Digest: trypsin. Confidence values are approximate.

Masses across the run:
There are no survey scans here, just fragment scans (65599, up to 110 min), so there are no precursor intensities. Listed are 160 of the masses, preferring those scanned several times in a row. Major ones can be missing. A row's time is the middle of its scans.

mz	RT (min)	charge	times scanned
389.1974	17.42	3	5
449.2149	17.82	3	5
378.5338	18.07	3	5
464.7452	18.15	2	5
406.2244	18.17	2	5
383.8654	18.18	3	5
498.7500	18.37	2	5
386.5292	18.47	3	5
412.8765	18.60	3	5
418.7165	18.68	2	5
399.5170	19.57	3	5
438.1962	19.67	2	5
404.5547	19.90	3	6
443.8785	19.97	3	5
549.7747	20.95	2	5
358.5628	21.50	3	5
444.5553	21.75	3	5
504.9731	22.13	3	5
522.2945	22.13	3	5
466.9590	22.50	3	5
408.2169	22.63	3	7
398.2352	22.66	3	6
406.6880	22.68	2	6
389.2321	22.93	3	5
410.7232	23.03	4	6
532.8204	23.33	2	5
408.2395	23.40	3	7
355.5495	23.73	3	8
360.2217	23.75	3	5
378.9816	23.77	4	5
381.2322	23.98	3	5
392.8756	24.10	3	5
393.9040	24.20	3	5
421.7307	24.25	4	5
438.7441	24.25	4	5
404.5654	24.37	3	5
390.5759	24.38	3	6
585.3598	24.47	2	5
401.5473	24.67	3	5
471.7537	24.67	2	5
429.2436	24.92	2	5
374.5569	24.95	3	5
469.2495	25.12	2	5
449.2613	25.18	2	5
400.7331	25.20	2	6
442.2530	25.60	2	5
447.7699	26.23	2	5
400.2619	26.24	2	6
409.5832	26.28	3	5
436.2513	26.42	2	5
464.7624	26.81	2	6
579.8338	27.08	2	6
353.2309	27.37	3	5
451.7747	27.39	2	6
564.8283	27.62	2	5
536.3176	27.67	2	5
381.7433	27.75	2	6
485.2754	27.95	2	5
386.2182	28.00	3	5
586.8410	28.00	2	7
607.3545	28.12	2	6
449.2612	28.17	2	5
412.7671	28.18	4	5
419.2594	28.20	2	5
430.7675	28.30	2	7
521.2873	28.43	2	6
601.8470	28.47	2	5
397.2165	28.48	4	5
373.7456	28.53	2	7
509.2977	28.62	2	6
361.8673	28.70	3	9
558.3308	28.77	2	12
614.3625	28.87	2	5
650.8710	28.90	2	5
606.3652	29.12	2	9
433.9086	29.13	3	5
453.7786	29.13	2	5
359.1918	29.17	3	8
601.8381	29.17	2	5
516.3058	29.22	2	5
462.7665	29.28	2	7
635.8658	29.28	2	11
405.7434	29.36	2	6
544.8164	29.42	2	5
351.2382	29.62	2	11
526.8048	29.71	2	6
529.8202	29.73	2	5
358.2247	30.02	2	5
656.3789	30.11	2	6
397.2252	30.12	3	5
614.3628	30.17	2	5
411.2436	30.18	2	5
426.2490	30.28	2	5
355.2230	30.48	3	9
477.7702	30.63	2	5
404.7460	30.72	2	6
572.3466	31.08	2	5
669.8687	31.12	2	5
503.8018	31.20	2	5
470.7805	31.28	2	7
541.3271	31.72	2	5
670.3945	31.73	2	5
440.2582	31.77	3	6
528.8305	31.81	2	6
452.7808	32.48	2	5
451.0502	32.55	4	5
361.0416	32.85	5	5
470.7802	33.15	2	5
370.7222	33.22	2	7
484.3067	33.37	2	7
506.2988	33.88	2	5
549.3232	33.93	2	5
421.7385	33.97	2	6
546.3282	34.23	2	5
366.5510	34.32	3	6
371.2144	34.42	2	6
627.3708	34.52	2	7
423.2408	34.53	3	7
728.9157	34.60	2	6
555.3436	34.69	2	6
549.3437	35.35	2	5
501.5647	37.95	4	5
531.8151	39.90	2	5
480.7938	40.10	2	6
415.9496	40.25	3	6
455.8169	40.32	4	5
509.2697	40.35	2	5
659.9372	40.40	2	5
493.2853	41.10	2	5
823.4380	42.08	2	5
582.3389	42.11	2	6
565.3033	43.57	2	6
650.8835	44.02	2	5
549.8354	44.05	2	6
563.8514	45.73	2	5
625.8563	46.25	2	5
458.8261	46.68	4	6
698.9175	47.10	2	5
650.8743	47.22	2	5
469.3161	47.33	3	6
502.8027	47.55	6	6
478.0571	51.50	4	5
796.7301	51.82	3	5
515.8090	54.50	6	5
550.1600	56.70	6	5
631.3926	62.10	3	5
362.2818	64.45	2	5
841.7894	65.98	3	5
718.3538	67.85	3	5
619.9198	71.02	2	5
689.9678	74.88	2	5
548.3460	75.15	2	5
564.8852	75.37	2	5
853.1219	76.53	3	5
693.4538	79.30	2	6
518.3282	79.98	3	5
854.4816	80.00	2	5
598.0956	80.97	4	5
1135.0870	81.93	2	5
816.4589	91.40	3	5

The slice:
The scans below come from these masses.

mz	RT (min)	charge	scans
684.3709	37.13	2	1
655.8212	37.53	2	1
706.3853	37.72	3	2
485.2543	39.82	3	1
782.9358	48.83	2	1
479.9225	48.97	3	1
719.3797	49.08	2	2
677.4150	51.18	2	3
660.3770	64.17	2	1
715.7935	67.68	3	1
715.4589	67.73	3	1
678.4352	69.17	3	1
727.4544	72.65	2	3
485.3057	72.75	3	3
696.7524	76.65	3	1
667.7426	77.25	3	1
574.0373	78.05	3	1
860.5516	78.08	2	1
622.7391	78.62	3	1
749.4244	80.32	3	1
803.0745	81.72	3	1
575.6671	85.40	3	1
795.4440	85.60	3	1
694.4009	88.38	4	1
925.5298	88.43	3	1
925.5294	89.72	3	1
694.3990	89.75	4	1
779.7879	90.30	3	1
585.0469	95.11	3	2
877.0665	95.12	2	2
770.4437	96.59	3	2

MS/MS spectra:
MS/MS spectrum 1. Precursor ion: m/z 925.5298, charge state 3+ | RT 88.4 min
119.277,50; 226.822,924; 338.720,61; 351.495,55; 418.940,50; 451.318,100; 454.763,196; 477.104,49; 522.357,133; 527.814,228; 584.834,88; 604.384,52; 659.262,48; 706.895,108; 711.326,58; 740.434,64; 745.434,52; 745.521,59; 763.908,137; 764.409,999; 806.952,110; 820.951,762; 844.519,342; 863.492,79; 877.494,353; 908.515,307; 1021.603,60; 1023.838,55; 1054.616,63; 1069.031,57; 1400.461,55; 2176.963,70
Putative peptide: [+304.2071]-MK[+304.2071]ADNPFDLLLPAAM[+15.9949]AK[+304.2071]
Match confidence: 0.99
Peak annotations:
451.318 → y1
454.763 → y6++
522.357 → y2
527.814 → b4++
584.834 → b5++
706.895 → b7++
740.434 → y4
764.409 → b8++
820.951 → b9++
844.519 → y6-CH4SO
877.494 → b10++
908.515 → y6
1021.603 → y7
1054.616 → b4

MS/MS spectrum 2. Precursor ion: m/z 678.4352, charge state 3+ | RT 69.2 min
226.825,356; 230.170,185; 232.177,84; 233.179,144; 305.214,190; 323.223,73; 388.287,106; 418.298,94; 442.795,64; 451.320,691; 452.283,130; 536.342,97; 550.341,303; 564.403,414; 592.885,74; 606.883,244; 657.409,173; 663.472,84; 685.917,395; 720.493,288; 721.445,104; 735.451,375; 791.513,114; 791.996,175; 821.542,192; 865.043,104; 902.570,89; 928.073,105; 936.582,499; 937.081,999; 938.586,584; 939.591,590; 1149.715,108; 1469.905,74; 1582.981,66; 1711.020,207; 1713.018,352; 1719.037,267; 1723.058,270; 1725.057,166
Putative peptide: [+304.2071]-FK[+304.2071]GGTLTGVIK[+304.2071]
Match confidence: 0.99
Peak annotations:
305.214 → intact tag
442.795 → b2++
451.320 → y1
452.283 → b1
550.341 → b5++
564.403 → y2
606.883 → b6++
657.409 → b7++
663.472 → y3
685.917 → b8++
720.493 → y4
735.451 → b9++
791.513 → y10++
791.996 → b10++
821.542 → y5
1149.715 → y9
1469.905 → b9
1582.981 → b10

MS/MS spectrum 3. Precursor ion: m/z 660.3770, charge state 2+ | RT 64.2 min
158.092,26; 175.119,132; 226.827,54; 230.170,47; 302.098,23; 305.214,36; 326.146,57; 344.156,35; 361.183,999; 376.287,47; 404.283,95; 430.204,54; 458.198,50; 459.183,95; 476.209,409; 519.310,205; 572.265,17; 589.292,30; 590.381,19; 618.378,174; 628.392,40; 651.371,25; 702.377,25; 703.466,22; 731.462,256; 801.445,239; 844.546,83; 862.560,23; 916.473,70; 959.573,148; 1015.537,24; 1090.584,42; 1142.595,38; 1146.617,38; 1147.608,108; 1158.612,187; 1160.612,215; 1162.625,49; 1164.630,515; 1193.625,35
Putative peptide: [+304.2071]-VDVLIN[+0.9840]GER
Match confidence: 0.99
Peak annotations:
158.092 → y1-NH3
175.119 → y1
302.098 → N[+0.9840]GE internal
305.214 → intact tag
344.156 → y3-NH3
361.183 → y3
376.287 → a1
404.283 → b1
458.198 → y4-H2O
459.183 → y4-NH3
476.209 → y4
519.310 → b2
572.265 → y5-NH3
589.292 → y5
590.381 → a3
618.378 → b3
651.371 → precursor-H2O++
702.377 → y6
703.466 → a4
731.462 → b4
801.445 → y7
844.546 → b5
916.473 → y8
959.573 → b6

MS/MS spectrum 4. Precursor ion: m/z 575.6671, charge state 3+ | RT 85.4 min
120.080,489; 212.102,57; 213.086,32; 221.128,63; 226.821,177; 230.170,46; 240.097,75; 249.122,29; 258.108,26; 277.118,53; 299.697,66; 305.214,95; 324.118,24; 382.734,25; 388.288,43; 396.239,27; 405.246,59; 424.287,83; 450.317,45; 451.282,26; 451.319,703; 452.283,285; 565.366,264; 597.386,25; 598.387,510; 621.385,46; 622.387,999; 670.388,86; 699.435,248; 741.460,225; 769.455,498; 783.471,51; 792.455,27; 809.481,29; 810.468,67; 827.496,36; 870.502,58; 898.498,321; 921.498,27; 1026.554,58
Putative peptide: [+304.2071]-FLGFEQTFK[+304.2071]
Match confidence: 0.99
Peak annotations:
120.080 → Imm-F
221.128 → TF-CO internal
240.097 → EQ-H2O internal
249.122 → TF internal
258.108 → EQ internal
277.118 → FE internal
299.697 → y2++
305.214 → intact tag
405.246 → y4-H2O++
424.287 → a1
451.319 → y1
452.283 → b1
565.366 → b2
598.387 → y2
622.387 → b3
699.435 → y3
741.460 → a4
769.455 → b4
809.481 → y4-H2O
810.468 → y4-NH3
827.496 → y4
870.502 → a5
898.498 → b5
1026.554 → b6

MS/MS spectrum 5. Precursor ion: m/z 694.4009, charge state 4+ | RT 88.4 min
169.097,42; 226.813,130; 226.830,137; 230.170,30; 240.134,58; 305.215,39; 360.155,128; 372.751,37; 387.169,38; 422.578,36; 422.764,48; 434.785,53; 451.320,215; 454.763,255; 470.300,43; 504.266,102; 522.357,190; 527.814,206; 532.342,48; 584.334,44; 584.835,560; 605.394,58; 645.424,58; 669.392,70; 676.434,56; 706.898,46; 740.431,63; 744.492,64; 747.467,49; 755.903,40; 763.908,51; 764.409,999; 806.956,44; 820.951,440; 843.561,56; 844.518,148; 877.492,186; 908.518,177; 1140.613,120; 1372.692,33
Same neutral mass as scan 1, in a different charge state and at about the same time. The peaks in common include that scan's b8++, b9++, b10++, y1, y2, y4, y6 and y6++.
Putative peptide: [+304.2071]-MK[+304.2071]ADNPFDLLLPAAM[+15.9949]AK[+304.2071]
Match confidence: 0.99
Peak annotations:
169.097 → PA internal
240.134 → PAA internal
305.215 → intact tag
360.155 → PFD internal
387.169 → PAAM[+15.9949] internal
422.764 → y6-CH4SO++
434.785 → b2++
451.320 → y1
454.763 → y6++
470.300 → b3++
522.357 → y2
527.814 → b4++
584.835 → b5++
605.394 → y3-CH4SO
669.392 → y3
676.434 → y4-CH4SO
706.898 → b7++
740.431 → y4
747.467 → y5-CH4SO
755.903 → b8-NH3++
764.409 → b8++
820.951 → b9++
844.518 → y6-CH4SO
877.492 → b10++
908.518 → y6
Probably mixed in: [+304.2071]-NILVVVPSHVFGEVLR/3 at m/z 694.75, with b2 532.342, b3 645.424, b4 744.492, b5 843.561, y10 1140.613

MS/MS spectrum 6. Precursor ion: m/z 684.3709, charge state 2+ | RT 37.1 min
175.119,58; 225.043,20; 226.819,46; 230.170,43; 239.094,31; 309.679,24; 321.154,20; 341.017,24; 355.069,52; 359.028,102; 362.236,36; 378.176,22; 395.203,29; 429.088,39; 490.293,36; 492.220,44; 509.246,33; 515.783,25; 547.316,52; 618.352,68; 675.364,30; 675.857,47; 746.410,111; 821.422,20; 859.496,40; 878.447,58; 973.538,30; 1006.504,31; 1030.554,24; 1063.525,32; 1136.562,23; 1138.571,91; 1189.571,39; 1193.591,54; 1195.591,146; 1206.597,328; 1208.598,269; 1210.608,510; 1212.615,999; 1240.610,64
Putative peptide: [+304.2071]-GQGAQLNGYR
Match confidence: 0.99
Peak annotations:
175.119 → y1
321.154 → y2-NH3
362.236 → b1
378.176 → y3-NH3
395.203 → y3
490.293 → b2
492.220 → y4-NH3
509.246 → y4
547.316 → b3
618.352 → b4
675.364 → precursor-H2O++
675.857 → precursor-NH3++
746.410 → b5
821.422 → y7
859.496 → b6
878.447 → y8
973.538 → b7
1006.504 → y9
1030.554 → b8

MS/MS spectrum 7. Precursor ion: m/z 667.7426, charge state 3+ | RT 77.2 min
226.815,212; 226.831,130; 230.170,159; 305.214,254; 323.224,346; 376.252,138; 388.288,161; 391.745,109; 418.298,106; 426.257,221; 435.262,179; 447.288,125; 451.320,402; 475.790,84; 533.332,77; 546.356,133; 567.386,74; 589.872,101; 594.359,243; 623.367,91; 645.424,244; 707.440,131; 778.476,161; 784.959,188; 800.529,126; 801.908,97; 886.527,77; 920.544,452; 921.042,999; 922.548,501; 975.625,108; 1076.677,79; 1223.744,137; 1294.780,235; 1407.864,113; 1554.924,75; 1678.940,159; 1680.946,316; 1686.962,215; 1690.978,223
Putative peptide: [+304.2071]-AAFIAFTGTPIRK[+304.2071]
Match confidence: 0.99
Peak annotations:
305.214 → intact tag
376.252 → b1
447.288 → b2
451.320 → y1
594.359 → b3
707.440 → b4
778.476 → b5
800.529 → y4-NH3
975.625 → y6
1076.677 → y7
1223.744 → y8
1294.780 → y9
1407.864 → y10
1554.924 → y11

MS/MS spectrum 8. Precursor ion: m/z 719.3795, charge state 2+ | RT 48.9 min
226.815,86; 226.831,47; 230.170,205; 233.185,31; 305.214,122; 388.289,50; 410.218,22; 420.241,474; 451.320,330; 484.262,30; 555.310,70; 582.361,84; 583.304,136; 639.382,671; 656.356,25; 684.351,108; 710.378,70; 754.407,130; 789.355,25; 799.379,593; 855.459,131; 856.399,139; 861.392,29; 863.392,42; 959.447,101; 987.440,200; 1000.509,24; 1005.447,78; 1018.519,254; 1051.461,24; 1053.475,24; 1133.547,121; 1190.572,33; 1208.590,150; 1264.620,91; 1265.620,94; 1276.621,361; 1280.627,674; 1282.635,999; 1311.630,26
Putative peptide: [+304.2071]-DYTDGMK[+304.2071]
Match confidence: 0.99
Peak annotations:
305.214 → intact tag
420.241 → b1
451.320 → y1
555.310 → a2
582.361 → y2
583.304 → b2
639.382 → y3
656.356 → a3
684.351 → b3
710.378 → precursor-H2O++
754.407 → y4
799.379 → b4
855.459 → y5
856.399 → b5
959.447 → a6
987.440 → b6
1000.509 → y6-H2O
1018.519 → y6

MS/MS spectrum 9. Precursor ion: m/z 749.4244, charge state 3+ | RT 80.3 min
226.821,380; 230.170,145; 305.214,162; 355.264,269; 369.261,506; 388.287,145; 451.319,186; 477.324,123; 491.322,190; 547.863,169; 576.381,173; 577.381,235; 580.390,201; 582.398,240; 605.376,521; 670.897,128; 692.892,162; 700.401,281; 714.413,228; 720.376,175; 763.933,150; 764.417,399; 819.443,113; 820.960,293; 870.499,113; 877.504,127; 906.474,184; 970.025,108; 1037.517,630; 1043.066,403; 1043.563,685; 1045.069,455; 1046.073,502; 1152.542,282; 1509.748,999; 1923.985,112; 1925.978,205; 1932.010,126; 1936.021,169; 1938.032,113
Putative peptide: [+304.2071]-K[+304.2071]PFIDMSVVNANRF
Match confidence: 0.99
Peak annotations:
305.214 → intact tag
369.261 → b1++
491.322 → b3++
547.863 → b4++
605.376 → b5++
670.897 → b6++
714.413 → b7++
720.376 → y6
819.443 → y7
870.499 → b10++
906.474 → y8
1037.517 → y9
1152.542 → y10
1509.748 → y13

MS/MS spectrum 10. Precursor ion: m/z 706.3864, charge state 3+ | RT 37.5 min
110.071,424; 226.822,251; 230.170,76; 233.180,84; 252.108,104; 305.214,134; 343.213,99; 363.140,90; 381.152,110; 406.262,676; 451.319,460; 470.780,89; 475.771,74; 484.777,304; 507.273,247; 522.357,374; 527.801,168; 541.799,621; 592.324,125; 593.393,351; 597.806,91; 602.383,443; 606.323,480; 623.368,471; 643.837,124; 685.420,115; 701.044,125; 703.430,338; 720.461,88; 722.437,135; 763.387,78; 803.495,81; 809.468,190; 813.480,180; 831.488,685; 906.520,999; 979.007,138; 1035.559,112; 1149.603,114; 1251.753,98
Putative peptide: [+304.2071]-TPVTQHNEPSEAAK[+304.2071]
Match confidence: 0.99
Peak annotations:
110.071 → Imm-H
252.108 → HN internal
305.214 → intact tag
363.140 → HNE-H2O internal
381.152 → HNE internal
406.262 → b1
451.319 → y1
475.771 → b6-H2O++
484.777 → b6++
522.357 → y2
541.799 → b7++
593.393 → y3
597.806 → b8-NH3++
602.383 → b3
606.323 → b8++
643.837 → y9++
685.420 → b4-H2O
703.430 → b4
722.437 → y4
803.495 → a5
809.468 → y5
813.480 → b5-H2O
831.488 → b5
906.520 → y6
1035.559 → y7
1149.603 → y8

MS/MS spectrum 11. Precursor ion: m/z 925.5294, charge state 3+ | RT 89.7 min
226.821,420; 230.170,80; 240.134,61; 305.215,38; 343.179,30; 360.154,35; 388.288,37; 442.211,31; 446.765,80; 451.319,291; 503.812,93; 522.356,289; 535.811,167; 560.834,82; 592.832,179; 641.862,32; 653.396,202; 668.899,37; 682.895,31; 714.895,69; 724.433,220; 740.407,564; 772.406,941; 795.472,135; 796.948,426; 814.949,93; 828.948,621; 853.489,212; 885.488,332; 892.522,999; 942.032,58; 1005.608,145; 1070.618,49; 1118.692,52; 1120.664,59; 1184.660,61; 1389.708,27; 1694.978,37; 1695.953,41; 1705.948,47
Putative peptide: [+304.2071]-M[+15.9949]K[+304.2071]ADNPFDLLLPAAMAK[+304.2071]
Match confidence: 0.99
Peak annotations:
240.134 → PAA internal
305.215 → intact tag
360.154 → PFD internal
442.211 → PAAMA internal
446.765 → y6++
451.319 → y1
522.356 → y2
535.811 → b4++
592.832 → b5++
653.396 → y3
714.895 → b7++
724.433 → y4
772.406 → b8++
795.472 → y5
828.948 → b9++
885.488 → b10++
892.522 → y6
942.032 → b11++
1005.608 → y7
1070.618 → b4
1118.692 → y8
1120.664 → b5-CH4SO
1184.660 → b5

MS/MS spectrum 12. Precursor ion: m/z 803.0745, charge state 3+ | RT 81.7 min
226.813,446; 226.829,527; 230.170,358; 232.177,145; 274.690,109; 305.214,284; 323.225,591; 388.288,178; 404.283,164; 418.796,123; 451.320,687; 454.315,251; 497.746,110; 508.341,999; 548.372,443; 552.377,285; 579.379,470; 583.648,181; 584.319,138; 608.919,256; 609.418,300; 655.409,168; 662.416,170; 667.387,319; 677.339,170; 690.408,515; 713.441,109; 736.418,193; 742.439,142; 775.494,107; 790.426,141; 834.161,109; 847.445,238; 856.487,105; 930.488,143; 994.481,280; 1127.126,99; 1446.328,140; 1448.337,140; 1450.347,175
Putative peptide: [+304.2071]-ENELGM[+15.9949]WEELNSFGK[+304.2071]
Match confidence: 0.99
Peak annotations:
305.214 → intact tag
451.320 → y1
508.341 → y2
655.409 → y3
677.339 → b3
742.439 → y4
790.426 → b4
847.445 → b5
856.487 → y5
930.488 → b6-CH4SO
994.481 → b6

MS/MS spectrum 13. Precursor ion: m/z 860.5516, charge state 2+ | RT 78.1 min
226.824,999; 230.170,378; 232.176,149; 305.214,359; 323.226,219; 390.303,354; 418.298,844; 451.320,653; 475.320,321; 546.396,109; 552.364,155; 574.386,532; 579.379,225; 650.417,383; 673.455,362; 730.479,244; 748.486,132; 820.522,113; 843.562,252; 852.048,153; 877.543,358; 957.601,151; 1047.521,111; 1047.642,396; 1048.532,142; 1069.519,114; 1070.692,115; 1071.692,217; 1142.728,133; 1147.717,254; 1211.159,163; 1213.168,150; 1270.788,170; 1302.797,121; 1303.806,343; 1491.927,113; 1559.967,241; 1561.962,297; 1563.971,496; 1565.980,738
Putative peptide: [+304.2071]-IGVVGLGGIAQK[+304.2071]
Match confidence: 0.99
Peak annotations:
305.214 → intact tag
390.303 → a1
418.298 → b1
451.320 → y1
475.320 → b2
546.396 → a3
574.386 → b3
579.379 → y2
650.417 → y3
673.455 → b4
730.479 → b5
820.522 → y5
843.562 → b6
877.543 → y6
957.601 → b8
1047.642 → y8
1070.692 → b9
1302.797 → y11

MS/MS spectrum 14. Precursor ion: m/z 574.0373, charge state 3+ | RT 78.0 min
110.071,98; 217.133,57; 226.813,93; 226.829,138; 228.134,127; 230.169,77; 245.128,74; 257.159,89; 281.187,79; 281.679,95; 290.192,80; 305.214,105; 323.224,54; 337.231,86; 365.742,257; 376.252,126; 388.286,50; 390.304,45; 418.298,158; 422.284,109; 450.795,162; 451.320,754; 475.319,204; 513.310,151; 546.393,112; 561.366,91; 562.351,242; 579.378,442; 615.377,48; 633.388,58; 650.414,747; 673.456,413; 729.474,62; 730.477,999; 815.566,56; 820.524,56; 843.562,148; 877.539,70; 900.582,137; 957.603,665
The same neutral mass as scan 13, in a different charge state and at about the same time. Shared peaks include that scan's b5, b6, b8, y1, y2, y3, y5 and y6.
Putative peptide: [+304.2071]-IGVVGLGGIAQK[+304.2071]
Match confidence: 0.99
Peak annotations:
228.134 → GLG internal
281.679 → y2-NH3++
290.192 → y2++
305.214 → intact tag
390.304 → a1
418.298 → b1
451.320 → y1
475.319 → b2
546.393 → a3
561.366 → y2-H2O
562.351 → y2-NH3
579.378 → y2
633.388 → y3-NH3
650.414 → y3
673.456 → b4
730.477 → b5
815.566 → a6
820.524 → y5
843.562 → b6
877.539 → y6
900.582 → b7
957.603 → b8

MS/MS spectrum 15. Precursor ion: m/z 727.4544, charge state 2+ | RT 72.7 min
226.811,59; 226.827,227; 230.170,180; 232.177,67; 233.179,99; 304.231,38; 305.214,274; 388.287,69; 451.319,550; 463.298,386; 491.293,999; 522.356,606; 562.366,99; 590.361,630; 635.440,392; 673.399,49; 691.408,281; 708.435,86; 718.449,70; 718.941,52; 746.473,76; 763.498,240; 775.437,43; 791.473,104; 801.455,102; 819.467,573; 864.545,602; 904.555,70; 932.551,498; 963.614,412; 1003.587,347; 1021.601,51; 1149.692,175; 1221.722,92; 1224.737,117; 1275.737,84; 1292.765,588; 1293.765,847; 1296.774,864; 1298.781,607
Putative peptide: [+304.2071]-WVTQLAK[+304.2071]
Match confidence: 0.99
Peak annotations:
305.214 → intact tag
451.319 → y1
463.298 → a1
491.293 → b1
522.356 → y2
562.366 → a2
590.361 → b2
635.440 → y3
673.399 → b3-H2O
691.408 → b3
718.449 → precursor-H2O++
718.941 → precursor-NH3++
746.473 → y4-NH3
763.498 → y4
791.473 → a4
801.455 → b4-H2O
819.467 → b4
864.545 → y5
904.555 → a5
932.551 → b5
963.614 → y6
1003.587 → b6

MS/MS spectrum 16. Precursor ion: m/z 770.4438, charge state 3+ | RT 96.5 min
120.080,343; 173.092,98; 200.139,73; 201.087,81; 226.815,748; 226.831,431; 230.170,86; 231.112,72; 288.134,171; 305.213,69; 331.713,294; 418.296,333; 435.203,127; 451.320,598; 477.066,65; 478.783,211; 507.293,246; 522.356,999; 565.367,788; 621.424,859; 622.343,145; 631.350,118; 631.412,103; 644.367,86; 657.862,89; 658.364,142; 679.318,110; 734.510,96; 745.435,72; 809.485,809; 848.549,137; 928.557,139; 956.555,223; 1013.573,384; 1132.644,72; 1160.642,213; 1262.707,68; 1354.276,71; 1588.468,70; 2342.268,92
Putative peptide: [+304.2071]-LFPFFGFTAENIVAK[+304.2071]
Match confidence: 0.99
Peak annotations:
120.080 → Imm-F
173.092 → TA internal
201.087 → AE internal
305.213 → intact tag
418.296 → b1
451.320 → y1
522.356 → y2
565.367 → b2
621.424 → y3
631.350 → y14+++
734.510 → y4
809.485 → b4
848.549 → y5
928.557 → a5
956.555 → b5
1013.573 → b6
1132.644 → y8-NH3
1160.642 → b7

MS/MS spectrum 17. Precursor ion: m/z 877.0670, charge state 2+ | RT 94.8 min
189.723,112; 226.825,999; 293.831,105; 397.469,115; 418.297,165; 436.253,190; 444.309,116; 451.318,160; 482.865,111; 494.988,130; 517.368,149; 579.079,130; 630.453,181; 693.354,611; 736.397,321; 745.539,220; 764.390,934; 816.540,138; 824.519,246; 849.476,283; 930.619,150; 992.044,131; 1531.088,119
Putative peptide: [+304.2071]-LVIWLPLYK[+304.2071]
Match confidence: 0.99
Peak annotations:
418.297 → b1
451.318 → y1
517.368 → b2
630.453 → b3
816.540 → b4
824.519 → y4

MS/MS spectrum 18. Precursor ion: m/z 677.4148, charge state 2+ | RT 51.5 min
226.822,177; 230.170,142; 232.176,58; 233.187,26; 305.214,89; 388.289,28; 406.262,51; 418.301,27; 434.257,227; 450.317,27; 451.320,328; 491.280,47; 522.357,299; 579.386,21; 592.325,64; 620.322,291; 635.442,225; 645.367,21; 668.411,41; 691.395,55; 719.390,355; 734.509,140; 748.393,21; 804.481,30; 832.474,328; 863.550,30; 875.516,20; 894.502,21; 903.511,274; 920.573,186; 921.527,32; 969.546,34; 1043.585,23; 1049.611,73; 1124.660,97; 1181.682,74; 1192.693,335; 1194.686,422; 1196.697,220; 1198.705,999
Putative peptide: [+304.2071]-EGEVLAK[+304.2071]
Match confidence: 0.99
Peak annotations:
305.214 → intact tag
406.262 → a1
434.257 → b1
451.320 → y1
491.280 → b2
522.357 → y2
592.325 → a3
620.322 → b3
635.442 → y3
668.411 → precursor-H2O++
691.395 → a4
719.390 → b4
734.509 → y4
804.481 → a5
832.474 → b5
863.550 → y5
875.516 → a6
903.511 → b6
920.573 → y6

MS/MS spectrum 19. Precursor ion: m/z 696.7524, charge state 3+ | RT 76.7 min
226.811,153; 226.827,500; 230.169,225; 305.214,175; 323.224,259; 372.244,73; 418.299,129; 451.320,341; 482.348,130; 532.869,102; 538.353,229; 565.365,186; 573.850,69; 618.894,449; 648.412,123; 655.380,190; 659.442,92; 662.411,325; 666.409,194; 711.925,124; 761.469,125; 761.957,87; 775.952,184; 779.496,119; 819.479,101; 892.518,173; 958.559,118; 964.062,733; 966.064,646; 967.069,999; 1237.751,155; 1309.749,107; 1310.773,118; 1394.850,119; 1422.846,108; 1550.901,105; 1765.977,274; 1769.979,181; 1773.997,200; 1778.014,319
Putative peptide: [+304.2071]-FGLRPSLAYLQSK[+304.2071]
Match confidence: 0.65
Competing matches: [+304.2071]-FGLRPSIAYLQSK[+304.2071], probability 0.30
Peak annotations under the best match:
305.214 → intact tag
451.320 → y1
538.353 → y2
573.850 → b8++
655.380 → b9++
666.409 → y3
711.925 → b10++
761.469 → b4-NH3
775.952 → b11++
779.496 → y4
819.479 → b12++
1309.749 → b9
1310.773 → y9
1394.850 → a10
1422.846 → b10
1550.901 → b11

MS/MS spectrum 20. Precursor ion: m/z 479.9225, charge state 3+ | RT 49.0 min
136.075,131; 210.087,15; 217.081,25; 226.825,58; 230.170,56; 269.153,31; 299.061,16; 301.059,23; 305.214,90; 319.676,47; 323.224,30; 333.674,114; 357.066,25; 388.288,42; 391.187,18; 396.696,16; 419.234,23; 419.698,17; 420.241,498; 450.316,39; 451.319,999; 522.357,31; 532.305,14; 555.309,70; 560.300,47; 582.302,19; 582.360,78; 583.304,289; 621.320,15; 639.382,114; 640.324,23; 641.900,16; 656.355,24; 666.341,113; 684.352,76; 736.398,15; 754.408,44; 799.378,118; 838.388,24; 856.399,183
Same neutral mass as scan 8, at another charge and at about the same time. Recurring here: scan 8's b2, b3, b4, b5, y1, y2, y3 and y4.
Putative peptide: [+304.2071]-DYTDGMK[+304.2071]
Match confidence: 0.99
Peak annotations:
136.075 → Imm-Y
217.081 → TD internal
305.214 → intact tag
420.241 → b1
451.319 → y1
555.309 → a2
582.360 → y2
583.304 → b2
639.382 → y3
656.355 → a3
666.341 → b3-H2O
684.352 → b3
736.398 → y4-H2O
754.408 → y4
799.378 → b4
838.388 → b5-H2O
856.399 → b5

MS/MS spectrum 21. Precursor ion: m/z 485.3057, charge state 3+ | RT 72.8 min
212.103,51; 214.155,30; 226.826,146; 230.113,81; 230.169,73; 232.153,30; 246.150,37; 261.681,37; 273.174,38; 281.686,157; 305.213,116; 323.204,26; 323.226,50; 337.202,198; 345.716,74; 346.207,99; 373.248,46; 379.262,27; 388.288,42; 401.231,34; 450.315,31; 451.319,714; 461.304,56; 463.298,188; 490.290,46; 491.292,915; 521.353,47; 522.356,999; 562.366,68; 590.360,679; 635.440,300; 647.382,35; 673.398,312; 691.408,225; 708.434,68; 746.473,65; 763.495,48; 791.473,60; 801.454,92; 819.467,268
Same neutral mass as scan 15, in a different charge state and at about the same time. Recurring here: scan 15's b1, b2, b3, b4, y1, y2, y3 and y4.
Putative peptide: [+304.2071]-WVTQLAK[+304.2071]
Match confidence: 0.99
Peak annotations:
212.103 → TQ-H2O internal
230.113 → TQ internal
261.681 → y2++
305.213 → intact tag
451.319 → y1
463.298 → a1
491.292 → b1
522.356 → y2
562.366 → a2
590.360 → b2
635.440 → y3
673.398 → b3-H2O
691.408 → b3
746.473 → y4-NH3
763.495 → y4
791.473 → a4
801.454 → b4-H2O
819.467 → b4

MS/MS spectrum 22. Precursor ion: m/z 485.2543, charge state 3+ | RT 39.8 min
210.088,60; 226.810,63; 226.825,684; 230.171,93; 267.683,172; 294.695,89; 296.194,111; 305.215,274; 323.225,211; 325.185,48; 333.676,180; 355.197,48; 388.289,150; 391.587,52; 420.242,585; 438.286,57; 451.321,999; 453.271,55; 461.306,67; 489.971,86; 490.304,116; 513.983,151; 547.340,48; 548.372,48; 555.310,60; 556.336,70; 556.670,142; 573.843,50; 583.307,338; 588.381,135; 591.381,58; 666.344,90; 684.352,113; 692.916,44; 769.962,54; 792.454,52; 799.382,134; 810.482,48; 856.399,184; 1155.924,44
Relative to scan 20, the neutral mass is about 16.00 Da heavier. The peaks in common include that scan's b1, b2, b3, b4, b5 and y1.
Putative peptide: [+304.2071]-DYTDGM[+15.9949]K[+304.2071]
Match confidence: 0.99
Peak annotations:
305.215 → intact tag
420.242 → b1
451.321 → y1
555.310 → a2
583.307 → b2
591.381 → y3-CH4SO
666.344 → b3-H2O
684.352 → b3
799.382 → b4
856.399 → b5

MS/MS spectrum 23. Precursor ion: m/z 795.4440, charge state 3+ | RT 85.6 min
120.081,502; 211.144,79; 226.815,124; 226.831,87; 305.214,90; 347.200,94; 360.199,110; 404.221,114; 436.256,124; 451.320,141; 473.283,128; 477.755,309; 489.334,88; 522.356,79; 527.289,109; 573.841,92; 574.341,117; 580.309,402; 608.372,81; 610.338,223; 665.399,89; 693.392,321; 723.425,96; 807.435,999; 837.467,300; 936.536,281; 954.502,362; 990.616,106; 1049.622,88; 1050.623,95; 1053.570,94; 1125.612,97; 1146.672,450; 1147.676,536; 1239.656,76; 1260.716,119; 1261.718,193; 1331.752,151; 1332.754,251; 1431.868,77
Putative peptide: [+304.2071]-MSGINFVANPLVNIHLQGR
Match confidence: 0.99
Peak annotations:
120.081 → Imm-F
211.144 → PL internal
305.214 → intact tag
360.199 → y3
436.256 → b1
473.283 → y4
573.841 → y10++
574.341 → y10++ 13C
580.309 → b3
610.338 → y5
665.399 → a4
693.392 → b4
723.425 → y6
807.435 → b5
837.467 → y7
936.536 → y8
954.502 → b6
1049.622 → y9
1050.623 → y9 13C
1053.570 → b7
1146.672 → y10
1147.676 → y10 13C
1260.716 → y11
1331.752 → y12

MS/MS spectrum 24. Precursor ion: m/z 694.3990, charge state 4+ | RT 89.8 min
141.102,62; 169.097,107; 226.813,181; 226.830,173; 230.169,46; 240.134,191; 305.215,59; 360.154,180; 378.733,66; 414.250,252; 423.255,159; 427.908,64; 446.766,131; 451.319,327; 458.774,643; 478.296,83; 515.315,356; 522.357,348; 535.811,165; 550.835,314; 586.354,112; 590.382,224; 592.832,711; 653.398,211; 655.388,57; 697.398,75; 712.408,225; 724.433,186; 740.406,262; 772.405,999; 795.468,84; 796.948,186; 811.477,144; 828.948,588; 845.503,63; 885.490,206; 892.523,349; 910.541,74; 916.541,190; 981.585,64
Same neutral mass as scan 11, at another charge and at about the same time. Recurring here: scan 11's b10++, y1, y2, y3, y4, y5, y6 and y6++.
Putative peptide: [+304.2071]-M[+15.9949]K[+304.2071]ADNPFDLLLPAAMAK[+304.2071]
Match confidence: 0.99
Peak annotations:
141.102 → PA-CO internal
169.097 → PA internal
240.134 → PAA internal
305.215 → intact tag
360.154 → PFD internal
446.766 → y6++
451.319 → y1
478.296 → b3++
522.357 → y2
535.811 → b4++
592.832 → b5++
653.398 → y3
724.433 → y4
772.405 → b8++
795.468 → y5
828.948 → b9++
885.490 → b10++
892.523 → y6

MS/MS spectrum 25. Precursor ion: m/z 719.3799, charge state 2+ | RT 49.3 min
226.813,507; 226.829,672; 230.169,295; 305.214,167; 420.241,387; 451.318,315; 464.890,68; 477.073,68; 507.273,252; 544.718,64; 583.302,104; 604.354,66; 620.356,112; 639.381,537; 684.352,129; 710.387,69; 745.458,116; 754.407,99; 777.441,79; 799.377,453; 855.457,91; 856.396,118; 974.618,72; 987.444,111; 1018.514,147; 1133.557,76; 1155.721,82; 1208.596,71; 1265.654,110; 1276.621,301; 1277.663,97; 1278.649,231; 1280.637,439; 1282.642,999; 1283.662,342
The same neutral mass as scan 20, in a different charge state and at about the same time. The peaks in common include that scan's b1, b2, b3, b4, b5, y1, y3 and y4.
Putative peptide: [+304.2071]-DYTDGMK[+304.2071]
Match confidence: 0.99
Peak annotations:
305.214 → intact tag
420.241 → b1
451.318 → y1
583.302 → b2
639.381 → y3
684.352 → b3
754.407 → y4
799.377 → b4
855.457 → y5
856.396 → b5
987.444 → b6
1018.514 → y6

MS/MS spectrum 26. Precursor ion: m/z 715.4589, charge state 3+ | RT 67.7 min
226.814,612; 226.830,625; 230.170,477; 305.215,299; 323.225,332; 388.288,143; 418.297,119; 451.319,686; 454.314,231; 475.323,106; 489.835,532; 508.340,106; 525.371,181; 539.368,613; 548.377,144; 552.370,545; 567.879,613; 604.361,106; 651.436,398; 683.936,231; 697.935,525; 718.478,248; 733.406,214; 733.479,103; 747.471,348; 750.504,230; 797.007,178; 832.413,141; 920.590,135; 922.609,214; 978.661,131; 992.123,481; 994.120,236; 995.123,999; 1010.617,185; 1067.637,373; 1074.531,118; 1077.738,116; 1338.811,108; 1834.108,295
Putative peptide: [+304.2071]-GLK[+304.2071]AVGPYVVTK[+304.2071]
Match confidence: 0.99
Peak annotations:
305.215 → intact tag
451.319 → y1
454.314 → b3++
475.323 → b2
489.835 → b4++
539.368 → b5++
552.370 → y2
567.879 → b6++
651.436 → y3
697.935 → b8++
733.479 → y4-NH3
747.471 → b9++
750.504 → y4
797.007 → b10++
978.661 → b4
1010.617 → y6
1067.637 → y7
1077.738 → b5

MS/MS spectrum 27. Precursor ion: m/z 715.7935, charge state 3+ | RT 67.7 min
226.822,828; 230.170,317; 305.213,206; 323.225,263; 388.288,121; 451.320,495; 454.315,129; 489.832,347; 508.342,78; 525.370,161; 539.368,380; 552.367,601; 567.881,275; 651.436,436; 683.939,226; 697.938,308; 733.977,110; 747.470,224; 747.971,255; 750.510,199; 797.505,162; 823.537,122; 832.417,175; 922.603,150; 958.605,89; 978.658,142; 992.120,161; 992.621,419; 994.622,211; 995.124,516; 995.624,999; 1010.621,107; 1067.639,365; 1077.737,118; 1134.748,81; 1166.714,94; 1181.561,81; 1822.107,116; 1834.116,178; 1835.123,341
Putative peptide: [+304.2071]-GLK[+304.2071]AVGPYVVTK[+304.2071] selected as M+1
Match confidence: 0.99
Peak annotations:
305.213 → intact tag
451.320 → y1
454.315 → b3++
489.832 → b4++
539.368 → b5++
552.367 → y2
567.881 → b6++
651.436 → y3
697.938 → b8++
747.470 → b9++
747.971 → b9++ 13C
750.510 → y4
978.658 → b4
992.621 → y6-H2O
1010.621 → y6
1067.639 → y7
1077.737 → b5
1134.748 → b6
1166.714 → y8

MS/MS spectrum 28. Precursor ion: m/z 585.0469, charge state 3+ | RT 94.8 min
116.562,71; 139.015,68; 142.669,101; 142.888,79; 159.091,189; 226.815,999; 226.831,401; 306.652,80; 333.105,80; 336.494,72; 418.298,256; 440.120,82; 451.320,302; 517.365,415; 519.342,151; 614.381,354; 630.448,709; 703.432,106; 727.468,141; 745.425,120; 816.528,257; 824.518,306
The same neutral mass as scan 17, at another charge and at about the same time. The peaks in common include scan 17's b1, b2, b3, b4, y1 and y4.
Putative peptide: [+304.2071]-LVIWLPLYK[+304.2071]
Match confidence: 0.99
Peak annotations:
159.091 → Imm-W
418.298 → b1
451.320 → y1
517.365 → b2
614.381 → y2
630.448 → b3
727.468 → y3
816.528 → b4
824.518 → y4

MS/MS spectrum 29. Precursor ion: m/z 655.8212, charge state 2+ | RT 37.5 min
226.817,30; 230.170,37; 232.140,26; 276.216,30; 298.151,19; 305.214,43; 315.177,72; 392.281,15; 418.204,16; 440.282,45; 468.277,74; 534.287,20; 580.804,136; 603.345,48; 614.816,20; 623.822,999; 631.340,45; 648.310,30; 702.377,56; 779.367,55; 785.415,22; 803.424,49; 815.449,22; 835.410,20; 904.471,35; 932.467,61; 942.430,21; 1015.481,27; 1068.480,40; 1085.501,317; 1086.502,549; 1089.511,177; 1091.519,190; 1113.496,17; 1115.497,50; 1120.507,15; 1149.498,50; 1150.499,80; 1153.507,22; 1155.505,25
Putative peptide: [+304.2071]-YYATEM[+15.9949]GR
Match confidence: 0.90
Peak annotations:
232.140 → y2
305.214 → intact tag
315.177 → y3-CH4SO
440.282 → a1
468.277 → b1
603.345 → a2
623.822 → precursor-CH4SO++
631.340 → b2
702.377 → b3
779.367 → y7-CH4SO
785.415 → b4-H2O
803.424 → b4
904.471 → a5
932.467 → b5

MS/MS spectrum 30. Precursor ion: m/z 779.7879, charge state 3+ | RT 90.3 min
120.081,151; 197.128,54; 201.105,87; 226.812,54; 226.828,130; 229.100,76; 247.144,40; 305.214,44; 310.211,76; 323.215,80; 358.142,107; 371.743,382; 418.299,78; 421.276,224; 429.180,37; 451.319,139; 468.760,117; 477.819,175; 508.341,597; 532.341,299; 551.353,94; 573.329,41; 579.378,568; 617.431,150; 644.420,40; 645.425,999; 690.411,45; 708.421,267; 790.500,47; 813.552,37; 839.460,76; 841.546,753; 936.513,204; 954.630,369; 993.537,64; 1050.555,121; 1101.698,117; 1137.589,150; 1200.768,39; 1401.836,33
Putative peptide: [+304.2071]-LNIPVIFVSGGPMEAGK[+304.2071]
Match confidence: 0.99
Peak annotations:
120.081 → Imm-F
197.128 → PV internal
201.105 → PM-CO internal
229.100 → PM internal
247.144 → FV internal
305.214 → intact tag
310.211 → IPV internal
358.142 → PME internal
418.299 → b1
429.180 → PMEA internal
451.319 → y1
468.760 → y6++
508.341 → y2
532.341 → b2
579.378 → y3
617.431 → a3
645.425 → b3
690.411 → y4-H2O
708.421 → y4
813.552 → a5
839.460 → y5
841.546 → b5
936.513 → y6
954.630 → b6
993.537 → y7
1050.555 → y8
1101.698 → b7
1137.589 → y9
1200.768 → b8
1401.836 → b11

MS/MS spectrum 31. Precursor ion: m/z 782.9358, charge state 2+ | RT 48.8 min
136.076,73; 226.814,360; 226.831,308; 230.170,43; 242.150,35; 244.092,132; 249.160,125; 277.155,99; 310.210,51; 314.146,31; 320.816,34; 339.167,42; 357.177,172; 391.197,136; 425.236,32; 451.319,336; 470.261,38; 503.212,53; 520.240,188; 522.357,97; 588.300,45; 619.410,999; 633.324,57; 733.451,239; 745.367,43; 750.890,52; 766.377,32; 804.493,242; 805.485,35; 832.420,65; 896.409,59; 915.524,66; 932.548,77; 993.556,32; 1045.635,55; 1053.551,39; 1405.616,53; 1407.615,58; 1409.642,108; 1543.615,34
Putative peptide: YINELQANPAK[+304.2071]
Match confidence: 0.99
Peak annotations:
136.076 → Imm-Y
242.150 → LQ internal
244.092 → NE internal
249.160 → a2
277.155 → b2
314.146 → QAN internal
339.167 → INE-H2O internal
357.177 → INE internal
391.197 → b3
451.319 → y1
470.261 → INEL internal
503.212 → b4-NH3
520.240 → b4
522.357 → y2
619.410 → y3
633.324 → b5
733.451 → y4
804.493 → y5
832.420 → b7
915.524 → y6-NH3
932.548 → y6
1045.635 → y7

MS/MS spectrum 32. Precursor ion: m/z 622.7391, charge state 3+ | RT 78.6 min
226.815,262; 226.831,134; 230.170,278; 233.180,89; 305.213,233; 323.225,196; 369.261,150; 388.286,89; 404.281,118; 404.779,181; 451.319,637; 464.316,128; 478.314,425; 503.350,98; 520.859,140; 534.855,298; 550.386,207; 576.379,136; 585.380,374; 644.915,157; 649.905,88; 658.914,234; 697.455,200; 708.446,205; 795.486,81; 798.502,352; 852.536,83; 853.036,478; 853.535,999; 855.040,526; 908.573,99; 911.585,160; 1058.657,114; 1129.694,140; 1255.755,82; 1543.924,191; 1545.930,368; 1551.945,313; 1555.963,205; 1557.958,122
Putative peptide: [+304.2071]-K[+304.2071]AFLTFVK[+304.2071]
Match confidence: 0.99
Peak annotations:
305.213 → intact tag
369.261 → b1++
404.779 → b2++
451.319 → y1
478.314 → b3++
534.855 → b4++
550.386 → y2
576.379 → b5-H2O++
585.380 → b5++
649.905 → b6-H2O++
658.914 → b6++
697.455 → y3
708.446 → b7++
798.502 → y4
911.585 → y5
1058.657 → y6
1129.694 → y7

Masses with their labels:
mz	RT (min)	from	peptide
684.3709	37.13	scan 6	[+304.2071]-GQGAQLNGYR
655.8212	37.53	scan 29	[+304.2071]-YYATEM[+15.9949]GR
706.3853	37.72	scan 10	[+304.2071]-TPVTQHNEPSEAAK[+304.2071]
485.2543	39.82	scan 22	[+304.2071]-DYTDGM[+15.9949]K[+304.2071]
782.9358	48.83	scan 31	YINELQANPAK[+304.2071]
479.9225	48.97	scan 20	[+304.2071]-DYTDGMK[+304.2071]
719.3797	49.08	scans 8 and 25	[+304.2071]-DYTDGMK[+304.2071]
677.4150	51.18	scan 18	[+304.2071]-EGEVLAK[+304.2071]
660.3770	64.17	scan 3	[+304.2071]-VDVLIN[+0.9840]GER
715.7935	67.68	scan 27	[+304.2071]-GLK[+304.2071]AVGPYVVTK[+304.2071] selected as M+1
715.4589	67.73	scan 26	[+304.2071]-GLK[+304.2071]AVGPYVVTK[+304.2071]
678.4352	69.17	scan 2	[+304.2071]-FK[+304.2071]GGTLTGVIK[+304.2071]
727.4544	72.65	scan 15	[+304.2071]-WVTQLAK[+304.2071]
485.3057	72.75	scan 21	[+304.2071]-WVTQLAK[+304.2071]
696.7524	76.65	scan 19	[+304.2071]-FGLRPSLAYLQSK[+304.2071] (I or L uncertain)
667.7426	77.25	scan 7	[+304.2071]-AAFIAFTGTPIRK[+304.2071]
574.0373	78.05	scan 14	[+304.2071]-IGVVGLGGIAQK[+304.2071]
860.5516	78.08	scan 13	[+304.2071]-IGVVGLGGIAQK[+304.2071]
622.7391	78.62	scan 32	[+304.2071]-K[+304.2071]AFLTFVK[+304.2071]
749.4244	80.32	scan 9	[+304.2071]-K[+304.2071]PFIDMSVVNANRF
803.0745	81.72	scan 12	[+304.2071]-ENELGM[+15.9949]WEELNSFGK[+304.2071]
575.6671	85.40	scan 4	[+304.2071]-FLGFEQTFK[+304.2071]
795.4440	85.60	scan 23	[+304.2071]-MSGINFVANPLVNIHLQGR
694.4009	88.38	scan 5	[+304.2071]-MK[+304.2071]ADNPFDLLLPAAM[+15.9949]AK[+304.2071]
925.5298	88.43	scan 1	[+304.2071]-MK[+304.2071]ADNPFDLLLPAAM[+15.9949]AK[+304.2071]
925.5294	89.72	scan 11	[+304.2071]-M[+15.9949]K[+304.2071]ADNPFDLLLPAAMAK[+304.2071]
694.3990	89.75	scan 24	[+304.2071]-M[+15.9949]K[+304.2071]ADNPFDLLLPAAMAK[+304.2071]
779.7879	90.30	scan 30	[+304.2071]-LNIPVIFVSGGPMEAGK[+304.2071]
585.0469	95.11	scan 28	[+304.2071]-LVIWLPLYK[+304.2071]
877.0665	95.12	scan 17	[+304.2071]-LVIWLPLYK[+304.2071]
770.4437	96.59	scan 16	[+304.2071]-LFPFFGFTAENIVAK[+304.2071]